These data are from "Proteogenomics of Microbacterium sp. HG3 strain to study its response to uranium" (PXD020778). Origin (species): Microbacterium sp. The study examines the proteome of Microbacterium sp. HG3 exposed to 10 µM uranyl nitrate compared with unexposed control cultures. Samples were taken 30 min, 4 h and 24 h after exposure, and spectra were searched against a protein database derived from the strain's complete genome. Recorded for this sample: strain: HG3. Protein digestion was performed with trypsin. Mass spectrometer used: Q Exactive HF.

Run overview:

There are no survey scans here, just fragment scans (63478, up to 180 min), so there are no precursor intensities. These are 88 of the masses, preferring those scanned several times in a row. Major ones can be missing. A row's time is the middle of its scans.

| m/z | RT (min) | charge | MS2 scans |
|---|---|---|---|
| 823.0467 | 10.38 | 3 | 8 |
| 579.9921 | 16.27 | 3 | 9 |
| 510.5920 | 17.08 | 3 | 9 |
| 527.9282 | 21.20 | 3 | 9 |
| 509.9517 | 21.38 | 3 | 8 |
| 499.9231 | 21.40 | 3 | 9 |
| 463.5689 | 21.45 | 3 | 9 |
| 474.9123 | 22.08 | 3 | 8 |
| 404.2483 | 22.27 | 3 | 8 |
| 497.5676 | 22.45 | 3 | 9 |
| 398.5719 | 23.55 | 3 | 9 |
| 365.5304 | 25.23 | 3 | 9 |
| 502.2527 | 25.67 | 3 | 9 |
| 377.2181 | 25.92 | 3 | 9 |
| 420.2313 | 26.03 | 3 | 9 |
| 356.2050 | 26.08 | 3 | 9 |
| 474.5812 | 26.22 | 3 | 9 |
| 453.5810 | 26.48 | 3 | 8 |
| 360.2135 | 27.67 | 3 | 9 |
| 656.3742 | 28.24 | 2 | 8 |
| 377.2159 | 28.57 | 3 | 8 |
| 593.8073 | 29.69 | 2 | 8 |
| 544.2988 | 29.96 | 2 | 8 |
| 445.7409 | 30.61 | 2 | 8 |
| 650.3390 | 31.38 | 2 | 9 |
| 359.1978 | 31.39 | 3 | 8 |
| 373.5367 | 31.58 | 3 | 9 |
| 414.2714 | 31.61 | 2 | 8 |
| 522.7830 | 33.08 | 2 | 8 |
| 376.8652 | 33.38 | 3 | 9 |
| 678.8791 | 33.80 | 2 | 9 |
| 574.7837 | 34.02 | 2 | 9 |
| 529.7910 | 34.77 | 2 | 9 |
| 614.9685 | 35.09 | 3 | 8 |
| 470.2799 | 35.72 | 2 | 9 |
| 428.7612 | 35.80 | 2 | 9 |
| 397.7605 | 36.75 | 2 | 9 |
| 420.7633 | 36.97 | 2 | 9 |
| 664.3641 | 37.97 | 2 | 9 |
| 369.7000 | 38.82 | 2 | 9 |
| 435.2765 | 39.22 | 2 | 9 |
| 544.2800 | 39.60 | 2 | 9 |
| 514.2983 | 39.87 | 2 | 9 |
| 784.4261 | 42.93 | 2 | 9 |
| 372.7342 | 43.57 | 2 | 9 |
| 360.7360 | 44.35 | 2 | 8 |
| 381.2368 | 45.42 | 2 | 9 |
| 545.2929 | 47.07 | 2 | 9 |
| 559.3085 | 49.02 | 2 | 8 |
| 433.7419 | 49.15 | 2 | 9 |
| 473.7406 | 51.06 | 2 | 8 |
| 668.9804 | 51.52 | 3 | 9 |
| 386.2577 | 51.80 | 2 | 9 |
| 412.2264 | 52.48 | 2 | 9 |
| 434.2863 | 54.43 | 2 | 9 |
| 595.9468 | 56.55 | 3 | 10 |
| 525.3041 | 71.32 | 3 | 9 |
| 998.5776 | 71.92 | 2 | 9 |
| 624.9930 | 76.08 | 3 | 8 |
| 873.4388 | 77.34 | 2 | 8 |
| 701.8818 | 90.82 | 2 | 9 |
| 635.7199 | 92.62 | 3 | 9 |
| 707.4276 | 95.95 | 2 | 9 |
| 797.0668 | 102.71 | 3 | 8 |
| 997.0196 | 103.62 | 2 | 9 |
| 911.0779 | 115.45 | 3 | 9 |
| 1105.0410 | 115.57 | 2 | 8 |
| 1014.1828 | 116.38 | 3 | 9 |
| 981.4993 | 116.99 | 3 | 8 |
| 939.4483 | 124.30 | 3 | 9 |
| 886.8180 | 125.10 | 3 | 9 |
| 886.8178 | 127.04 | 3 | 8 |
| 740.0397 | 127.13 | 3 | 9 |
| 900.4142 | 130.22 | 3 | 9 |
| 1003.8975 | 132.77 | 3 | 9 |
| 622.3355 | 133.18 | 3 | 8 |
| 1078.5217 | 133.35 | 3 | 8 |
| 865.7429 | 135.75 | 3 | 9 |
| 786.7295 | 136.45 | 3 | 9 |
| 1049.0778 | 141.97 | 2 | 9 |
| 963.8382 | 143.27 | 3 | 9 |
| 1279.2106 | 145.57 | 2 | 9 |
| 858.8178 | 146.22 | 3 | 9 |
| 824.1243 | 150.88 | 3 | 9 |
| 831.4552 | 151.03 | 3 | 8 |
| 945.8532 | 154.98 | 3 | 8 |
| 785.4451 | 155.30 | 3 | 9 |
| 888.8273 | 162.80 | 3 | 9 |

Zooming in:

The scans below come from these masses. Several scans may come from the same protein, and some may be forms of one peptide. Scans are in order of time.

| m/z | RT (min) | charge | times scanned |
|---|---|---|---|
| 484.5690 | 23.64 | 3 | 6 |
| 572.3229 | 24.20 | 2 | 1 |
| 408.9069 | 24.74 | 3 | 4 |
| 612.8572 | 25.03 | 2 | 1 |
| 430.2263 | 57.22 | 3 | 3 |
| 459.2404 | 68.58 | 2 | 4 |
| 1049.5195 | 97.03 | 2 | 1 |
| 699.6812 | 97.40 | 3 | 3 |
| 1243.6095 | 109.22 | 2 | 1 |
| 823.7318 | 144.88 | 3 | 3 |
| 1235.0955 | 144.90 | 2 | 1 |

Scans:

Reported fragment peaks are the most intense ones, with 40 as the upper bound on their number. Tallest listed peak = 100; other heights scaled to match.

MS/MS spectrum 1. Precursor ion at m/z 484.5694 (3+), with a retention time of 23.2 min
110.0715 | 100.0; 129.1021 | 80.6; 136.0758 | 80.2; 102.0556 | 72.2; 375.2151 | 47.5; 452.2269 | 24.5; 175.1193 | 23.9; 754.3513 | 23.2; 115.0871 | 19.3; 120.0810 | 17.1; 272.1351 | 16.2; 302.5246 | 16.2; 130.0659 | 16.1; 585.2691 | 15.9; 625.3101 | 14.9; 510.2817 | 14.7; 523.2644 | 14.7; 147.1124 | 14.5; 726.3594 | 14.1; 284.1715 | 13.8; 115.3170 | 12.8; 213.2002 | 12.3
Likeliest peptide: RAFYSELDDAHK
Estimated probability: 99%
Also possible: none found
Source protein: DUF349 domain-containing protein (PWF71_08000, A0AAJ6ARF9, Microbacterium maritypicum)
Identified fragments: 102.0556 (imm E) | 110.0715 (imm H) | 120.0810 (imm F) | 129.1021 (y1-H2O) | 136.0758 (imm Y) | 147.1124 (y1) | 284.1715 (y2) | 375.2151 (b3) | 452.2269 (y4-H2O) | 585.2691 (y5) | 625.3101 (b5) | 726.3594 (a6) | 754.3513 (b6)

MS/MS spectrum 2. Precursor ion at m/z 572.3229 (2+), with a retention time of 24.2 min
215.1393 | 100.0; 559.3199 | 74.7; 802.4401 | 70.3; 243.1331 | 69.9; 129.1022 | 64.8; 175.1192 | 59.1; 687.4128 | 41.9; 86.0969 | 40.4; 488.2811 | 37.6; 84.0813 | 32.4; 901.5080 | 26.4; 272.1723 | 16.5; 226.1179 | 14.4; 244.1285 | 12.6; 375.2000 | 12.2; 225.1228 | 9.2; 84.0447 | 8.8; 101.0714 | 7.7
Likeliest peptide: ELVDKAIAER
Estimated probability: 99%
Also possible: none found
Source protein: DUF349 domain-containing protein (PWF71_08000, A0AAJ6ARF9, Microbacterium maritypicum)
Identified fragments: 84.0447 (imm E-H2O) | 84.0813 (imm K-NH3) | 86.0969 (imm L/I) | 175.1192 (y1) | 215.1393 (a2) | 225.1228 (b2-H2O) | 243.1331 (b2) | 244.1285 (internal-DK) | 375.2000 (y3) | 488.2811 (y4) | 559.3199 (y5) | 687.4128 (y6) | 802.4401 (y7) | 901.5080 (y8)

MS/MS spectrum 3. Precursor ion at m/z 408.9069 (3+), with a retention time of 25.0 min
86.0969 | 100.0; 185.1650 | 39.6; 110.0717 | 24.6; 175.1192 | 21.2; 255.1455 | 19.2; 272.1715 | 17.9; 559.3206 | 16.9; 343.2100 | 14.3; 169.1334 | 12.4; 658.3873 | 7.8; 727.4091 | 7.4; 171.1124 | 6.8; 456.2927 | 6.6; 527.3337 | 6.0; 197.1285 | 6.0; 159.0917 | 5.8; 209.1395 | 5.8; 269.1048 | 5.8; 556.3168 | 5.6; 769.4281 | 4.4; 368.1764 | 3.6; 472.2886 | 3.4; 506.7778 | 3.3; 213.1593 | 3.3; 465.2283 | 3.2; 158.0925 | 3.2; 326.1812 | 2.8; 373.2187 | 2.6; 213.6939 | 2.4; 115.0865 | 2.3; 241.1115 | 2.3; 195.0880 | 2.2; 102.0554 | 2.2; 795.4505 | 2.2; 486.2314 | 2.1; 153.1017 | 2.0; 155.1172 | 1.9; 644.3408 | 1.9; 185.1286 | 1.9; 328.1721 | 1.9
Likeliest peptide: LVERAEALAPR
Estimated probability: 99%
Also possible: none found
Source protein: DUF349 domain-containing protein (PWF71_08000, A0AAJ6ARF9, Microbacterium maritypicum)
Identified fragments: 86.0969 (imm L/I) | 102.0554 (imm E) | 158.0925 (y1-NH3) | 175.1192 (y1) | 185.1286 (internal-AL) | 185.1650 (a2) | 213.1593 (b2) | 255.1455 (y2-NH3) | 272.1715 (y2) | 326.1812 (y3-NH3) | 343.2100 (y3) | 456.2927 (y4) | 486.2314 (internal-ERAE) | 506.7778 (y9²⁺) | 527.3337 (y5) | 556.3168 (y10²⁺) | 727.4091 (y7) | 769.4281 (b7)
Looks chimeric with: TPVMHVSVTPR, 3+, precursor 408.56. Ions: 373.2187 (y3) | 472.2886 (y4) | 559.3206 (y5) | 658.3873 (y6) | 795.4505 (y7)

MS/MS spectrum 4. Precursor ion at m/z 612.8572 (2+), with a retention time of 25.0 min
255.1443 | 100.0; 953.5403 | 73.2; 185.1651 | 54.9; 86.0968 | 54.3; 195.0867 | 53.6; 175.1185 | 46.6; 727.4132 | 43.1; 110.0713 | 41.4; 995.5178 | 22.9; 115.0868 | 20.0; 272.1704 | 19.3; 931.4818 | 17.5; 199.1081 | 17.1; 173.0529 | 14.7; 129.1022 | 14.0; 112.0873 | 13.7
Same neutral mass as scan 3, at another charge and at about the same time. The peaks in common include that scan's y1, y2 and y7.
Likeliest peptide: LVERAEALAPR
Estimated probability: 90%
Also possible: none found
Source protein: DUF349 domain-containing protein (PWF71_08000, A0AAJ6ARF9, Microbacterium maritypicum)
Identified fragments: 86.0968 (imm L/I) | 112.0873 (imm R-NH3) | 175.1185 (y1) | 185.1651 (a2) | 255.1443 (y2-NH3) | 272.1704 (y2) | 727.4132 (y7) | 953.5403 (b9) | 995.5178 (y9-NH3)

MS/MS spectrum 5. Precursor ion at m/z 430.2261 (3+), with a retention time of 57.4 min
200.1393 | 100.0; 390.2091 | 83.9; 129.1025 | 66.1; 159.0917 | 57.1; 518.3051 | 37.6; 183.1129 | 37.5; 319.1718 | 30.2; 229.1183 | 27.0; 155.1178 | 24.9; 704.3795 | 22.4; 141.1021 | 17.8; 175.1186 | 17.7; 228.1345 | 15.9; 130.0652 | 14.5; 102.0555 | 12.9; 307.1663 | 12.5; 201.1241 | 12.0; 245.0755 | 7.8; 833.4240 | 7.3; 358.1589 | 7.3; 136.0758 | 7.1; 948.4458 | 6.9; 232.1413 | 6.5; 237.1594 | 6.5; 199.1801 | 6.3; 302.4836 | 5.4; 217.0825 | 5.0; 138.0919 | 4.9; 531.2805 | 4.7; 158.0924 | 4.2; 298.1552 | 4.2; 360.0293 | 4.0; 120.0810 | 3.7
Likeliest peptide: NLLDEWKASGR
Estimated probability: 99%
Also possible: none found
Source protein: DUF349 domain-containing protein (PWF71_08000, A0AAJ6ARF9, Microbacterium maritypicum)
Identified fragments: 102.0555 (imm E) | 158.0924 (y1-NH3) | 159.0917 (imm W) | 175.1186 (y1) | 200.1393 (a2) | 201.1241 (internal-LD-CO) | 217.0825 (internal-DE-CO) | 228.1345 (b2) | 229.1183 (internal-LD) | 232.1413 (y2) | 245.0755 (internal-DE) | 319.1718 (y3) | 358.1589 (internal-LDE) | 390.2091 (y4) | 518.3051 (y5) | 531.2805 (y9²⁺) | 704.3795 (y6) | 833.4240 (y7) | 948.4458 (y8)

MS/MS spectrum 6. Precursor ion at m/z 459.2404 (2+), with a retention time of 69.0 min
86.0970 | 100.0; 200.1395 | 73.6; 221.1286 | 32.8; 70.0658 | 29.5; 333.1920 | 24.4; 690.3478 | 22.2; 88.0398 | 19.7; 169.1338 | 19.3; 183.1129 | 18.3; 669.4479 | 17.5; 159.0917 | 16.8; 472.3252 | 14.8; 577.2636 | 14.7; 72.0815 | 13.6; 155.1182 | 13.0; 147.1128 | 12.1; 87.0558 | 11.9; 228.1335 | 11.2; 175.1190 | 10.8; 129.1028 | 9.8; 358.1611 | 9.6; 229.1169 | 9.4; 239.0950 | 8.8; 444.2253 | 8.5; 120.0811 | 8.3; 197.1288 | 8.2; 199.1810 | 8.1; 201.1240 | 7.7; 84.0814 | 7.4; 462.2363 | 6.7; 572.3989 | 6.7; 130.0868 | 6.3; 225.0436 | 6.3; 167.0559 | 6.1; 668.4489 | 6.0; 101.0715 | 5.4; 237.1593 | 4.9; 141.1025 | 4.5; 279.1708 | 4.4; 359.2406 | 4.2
Against scan 5, the neutral mass is about 371.19 Da lighter. Recurring here: scan 5's b2. Shifted by that mass: scan 5's y5 to 147.1128 (y1 here), y6 to 333.1920 (y2 here), y7 to 462.2363 (y3 here), y8 to 577.2636 (y4 here).
Likeliest peptide: NLLDEWK
Estimated probability: 99%
Also possible: none found
Source protein: DUF349 domain-containing protein (PWF71_08000, A0AAJ6ARF9, Microbacterium maritypicum)
Identified fragments: 84.0814 (imm K-NH3) | 86.0970 (imm L/I) | 87.0558 (a1) | 88.0398 (imm D) | 129.1028 (y1-H2O) | 130.0868 (y1-NH3) | 147.1128 (y1) | 159.0917 (imm W) | 200.1395 (a2) | 201.1240 (internal-LD-CO) | 228.1335 (b2) | 229.1169 (internal-LD) | 333.1920 (y2) | 358.1611 (internal-LDE) | 444.2253 (y3-H2O) | 462.2363 (y3) | 577.2636 (y4) | 690.3478 (y5)

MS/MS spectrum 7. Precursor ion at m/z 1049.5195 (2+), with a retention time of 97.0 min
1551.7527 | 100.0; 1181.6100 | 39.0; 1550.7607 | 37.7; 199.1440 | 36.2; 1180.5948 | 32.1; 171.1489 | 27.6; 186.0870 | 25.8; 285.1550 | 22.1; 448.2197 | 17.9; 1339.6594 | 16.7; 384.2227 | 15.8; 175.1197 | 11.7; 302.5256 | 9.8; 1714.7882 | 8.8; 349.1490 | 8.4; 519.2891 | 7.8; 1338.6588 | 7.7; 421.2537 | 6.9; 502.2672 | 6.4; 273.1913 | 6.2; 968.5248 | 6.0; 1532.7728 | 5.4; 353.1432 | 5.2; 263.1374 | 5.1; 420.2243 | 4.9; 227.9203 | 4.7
Likeliest peptide: VVGQYPDGTPDEALAYFVR isolated at M+1
Estimated probability: 80%
Also possible: VVGQYPDGTPAEALAYYQR, probability 10%
The evidence is split between these peptides.
Source protein: DUF349 domain-containing protein (PWF71_08000, A0AAJ6ARF9, Microbacterium maritypicum), if the peptide is right
Identified fragments (top candidate): 171.1489 (a2) | 175.1197 (y1) | 199.1440 (b2) | 285.1550 (internal-VGQ) | 349.1490 (internal-GQY) | 384.2227 (b4) | 421.2537 (y3) | 448.2197 (internal-VGQY) | 968.5248 (y8) | 1180.5948 (y10) | 1338.6588 (y12) | 1339.6594 (y12 M+1) | 1550.7607 (y14) | 1551.7527 (y14 M+1)

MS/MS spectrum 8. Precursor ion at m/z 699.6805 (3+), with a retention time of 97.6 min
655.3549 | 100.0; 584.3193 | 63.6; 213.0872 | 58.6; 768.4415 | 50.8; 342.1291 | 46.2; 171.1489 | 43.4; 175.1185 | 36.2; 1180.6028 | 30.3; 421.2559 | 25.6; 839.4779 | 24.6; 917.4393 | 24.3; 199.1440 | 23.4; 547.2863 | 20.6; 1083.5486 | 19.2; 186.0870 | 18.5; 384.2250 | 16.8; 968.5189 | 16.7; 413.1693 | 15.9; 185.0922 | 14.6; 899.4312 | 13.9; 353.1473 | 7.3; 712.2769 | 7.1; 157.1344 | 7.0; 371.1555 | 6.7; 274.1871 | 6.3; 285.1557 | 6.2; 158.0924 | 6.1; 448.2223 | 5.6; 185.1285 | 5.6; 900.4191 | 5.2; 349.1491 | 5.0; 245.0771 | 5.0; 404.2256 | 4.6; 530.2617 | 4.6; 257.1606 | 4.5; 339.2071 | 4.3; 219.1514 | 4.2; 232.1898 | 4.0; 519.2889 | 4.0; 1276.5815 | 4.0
Likeliest peptide: VVGQYPDGTPDEALAYFVR
Estimated probability: 99%
Also possible: none found
Source protein: DUF349 domain-containing protein (PWF71_08000, A0AAJ6ARF9, Microbacterium maritypicum)
Identified fragments: 157.1344 (internal-AL-CO) | 158.0924 (y1-NH3) | 171.1489 (a2) | 175.1185 (y1) | 185.0922 (internal-PD-CO) | 185.1285 (internal-AL) | 186.0870 (internal-GQ) | 199.1440 (b2) | 213.0872 (internal-PD) | 245.0771 (internal-DE) | 257.1606 (y2-NH3) | 274.1871 (y2) | 285.1557 (internal-VGQ) | 342.1291 (internal-PDE) | 349.1491 (internal-GQY) | 371.1555 (internal-PDGT) | 384.2250 (b4) | 404.2256 (y3-NH3) | 413.1693 (internal-PDEA) | 421.2559 (y3) | 448.2223 (internal-VGQY) | 519.2889 (a5) | 530.2617 (b5-NH3) | 547.2863 (b5) | 584.3193 (y4) | 655.3549 (y5) | 768.4415 (y6) | 839.4779 (y7) | 899.4312 (b9-H2O) | 900.4191 (b9-NH3) | 917.4393 (b9) | 968.5189 (y8) | 1083.5486 (y9) | 1180.6028 (y10)

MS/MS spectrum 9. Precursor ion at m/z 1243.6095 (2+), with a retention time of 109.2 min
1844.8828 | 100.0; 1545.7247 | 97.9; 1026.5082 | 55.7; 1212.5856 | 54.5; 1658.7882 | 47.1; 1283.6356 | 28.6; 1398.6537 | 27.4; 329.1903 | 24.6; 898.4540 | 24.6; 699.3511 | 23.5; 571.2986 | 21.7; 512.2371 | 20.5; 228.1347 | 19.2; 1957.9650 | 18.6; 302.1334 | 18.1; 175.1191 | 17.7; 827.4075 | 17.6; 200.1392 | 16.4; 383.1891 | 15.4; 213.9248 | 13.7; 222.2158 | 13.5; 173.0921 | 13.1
Likeliest peptide: QVTAELGELFDAWQAQQQNGPR
Estimated probability: 99%
Also possible: none found
Source protein: DUF349 domain-containing protein (PWF71_08000, A0AAJ6ARF9, Microbacterium maritypicum)
Identified fragments: 173.0921 (internal-TA) | 175.1191 (y1) | 200.1392 (a2) | 228.1347 (b2) | 302.1334 (internal-TAE) | 329.1903 (y3) | 383.1891 (b4-NH3) | 512.2371 (b5-NH3) | 571.2986 (y5) | 699.3511 (y6) | 827.4075 (y7) | 898.4540 (y8) | 1026.5082 (y9) | 1212.5856 (y10) | 1283.6356 (y11) | 1398.6537 (y12) | 1545.7247 (y13) | 1658.7882 (y14) | 1844.8828 (y16) | 1957.9650 (y17)

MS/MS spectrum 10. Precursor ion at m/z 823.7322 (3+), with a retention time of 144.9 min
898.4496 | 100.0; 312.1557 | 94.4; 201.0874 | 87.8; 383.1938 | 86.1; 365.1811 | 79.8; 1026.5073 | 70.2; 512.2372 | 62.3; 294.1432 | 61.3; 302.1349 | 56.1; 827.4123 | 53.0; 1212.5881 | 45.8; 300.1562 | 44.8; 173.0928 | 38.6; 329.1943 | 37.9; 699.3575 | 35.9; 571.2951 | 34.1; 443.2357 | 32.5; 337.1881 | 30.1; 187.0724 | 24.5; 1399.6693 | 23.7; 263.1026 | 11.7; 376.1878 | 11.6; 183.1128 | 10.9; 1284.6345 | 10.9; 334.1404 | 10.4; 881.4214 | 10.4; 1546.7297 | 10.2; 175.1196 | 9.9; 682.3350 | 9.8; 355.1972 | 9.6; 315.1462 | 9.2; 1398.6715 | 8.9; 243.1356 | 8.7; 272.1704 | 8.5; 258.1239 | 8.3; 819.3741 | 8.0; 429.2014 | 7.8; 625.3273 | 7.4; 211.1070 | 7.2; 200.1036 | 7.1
Against scan 9, the neutral mass is about 17.03 Da lighter. Recurring here: that scan's y3, y5, y6, y7, y8, y9, y10 and y12. Moved by the same mass: scan 9's b2 to 211.1070.
Likeliest peptide: (-17.03)-QVTAELGELFDAWQAQQQNGPR
Estimated probability: 99%
Also possible: none found
Source protein: DUF349 domain-containing protein (PWF71_08000, A0AAJ6ARF9, Microbacterium maritypicum)
Identified fragments: 173.0928 (internal-TA) | 175.1196 (y1) | 183.1128 (a2) | 187.0724 (internal-GE) | 200.1036 (internal-QA) | 201.0874 (internal-AE) | 211.1070 (b2) | 243.1356 (internal-EL) | 258.1239 (internal-AW) | 263.1026 (internal-FD) | 272.1704 (y2) | 294.1432 (b3-H2O) | 300.1562 (internal-ELG) | 302.1349 (internal-TAE) | 312.1557 (b3) | 315.1462 (internal-WQ) | 329.1943 (y3) | 334.1404 (internal-FDA) | 355.1972 (a4) | 365.1811 (b4-H2O) | 376.1878 (internal-LFD) | 383.1938 (b4) | 429.2014 (internal-ELGE) | 443.2357 (y4) | 512.2372 (b5) | 571.2951 (y5) | 625.3273 (b6) | 682.3350 (b7) | 699.3575 (y6) | 827.4123 (y7) | 881.4214 (y8-NH3) | 898.4496 (y8) | 1026.5073 (y9) | 1212.5881 (y10) | 1398.6715 (y12)

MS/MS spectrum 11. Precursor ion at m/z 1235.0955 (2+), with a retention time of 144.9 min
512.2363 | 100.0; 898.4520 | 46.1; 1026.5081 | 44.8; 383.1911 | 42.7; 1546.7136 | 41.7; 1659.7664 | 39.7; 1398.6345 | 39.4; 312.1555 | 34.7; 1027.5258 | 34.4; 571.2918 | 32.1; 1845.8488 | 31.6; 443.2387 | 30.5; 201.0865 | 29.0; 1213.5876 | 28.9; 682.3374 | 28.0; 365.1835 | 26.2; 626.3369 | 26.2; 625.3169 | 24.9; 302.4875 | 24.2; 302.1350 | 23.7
Same neutral mass as scan 10, in a different charge state and at about the same time. Recurring here: that scan's b4, b5, b6, b7, y4, y5, y8 and y9.
Likeliest peptide: (-17.03)-QVTAELGELFDAWQAQQQNGPR
Estimated probability: 90%
Also possible: none found
Source protein: DUF349 domain-containing protein (PWF71_08000, A0AAJ6ARF9, Microbacterium maritypicum)
Identified fragments: 201.0865 (internal-AE) | 302.1350 (internal-TAE) | 312.1555 (b3) | 365.1835 (b4-H2O) | 383.1911 (b4) | 443.2387 (y4) | 512.2363 (b5) | 571.2918 (y5) | 625.3169 (b6) | 682.3374 (b7) | 898.4520 (y8) | 1026.5081 (y9) | 1398.6345 (y12)

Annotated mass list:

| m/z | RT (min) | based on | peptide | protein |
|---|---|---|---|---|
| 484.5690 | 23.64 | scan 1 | RAFYSELDDAHK | DUF349 domain-containing protein (A0AAJ6ARF9) |
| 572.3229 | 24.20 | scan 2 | ELVDKAIAER | DUF349 domain-containing protein (A0AAJ6ARF9) |
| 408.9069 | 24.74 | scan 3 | LVERAEALAPR | DUF349 domain-containing protein (A0AAJ6ARF9) |
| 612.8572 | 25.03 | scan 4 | LVERAEALAPR | DUF349 domain-containing protein (A0AAJ6ARF9) |
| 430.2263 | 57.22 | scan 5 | NLLDEWKASGR | DUF349 domain-containing protein (A0AAJ6ARF9) |
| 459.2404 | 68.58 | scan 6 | NLLDEWK | DUF349 domain-containing protein (A0AAJ6ARF9) |
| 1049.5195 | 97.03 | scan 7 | VVGQYPDGTPDEALAYFVR isolated at M+1 (uncertain) | DUF349 domain-containing protein (A0AAJ6ARF9), if the peptide is right |
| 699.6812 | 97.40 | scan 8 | VVGQYPDGTPDEALAYFVR | DUF349 domain-containing protein (A0AAJ6ARF9) |
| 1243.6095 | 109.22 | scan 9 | QVTAELGELFDAWQAQQQNGPR | DUF349 domain-containing protein (A0AAJ6ARF9) |
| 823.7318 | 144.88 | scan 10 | (-17.03)-QVTAELGELFDAWQAQQQNGPR | DUF349 domain-containing protein (A0AAJ6ARF9) |
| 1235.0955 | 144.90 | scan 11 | (-17.03)-QVTAELGELFDAWQAQQQNGPR | DUF349 domain-containing protein (A0AAJ6ARF9) |

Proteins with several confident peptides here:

- Scans 1, 2, 3, 4, 5, 6, 8, 9, 10 and 11: 7 peptides of DUF349 domain-containing protein (PWF71_08000, A0AAJ6ARF9, Microbacterium maritypicum). These scans cover residues 68-86, 159-168, 190-211, 236-247, 256-266 and 276-286 of its 452 residues. Scan 7 may belong here too.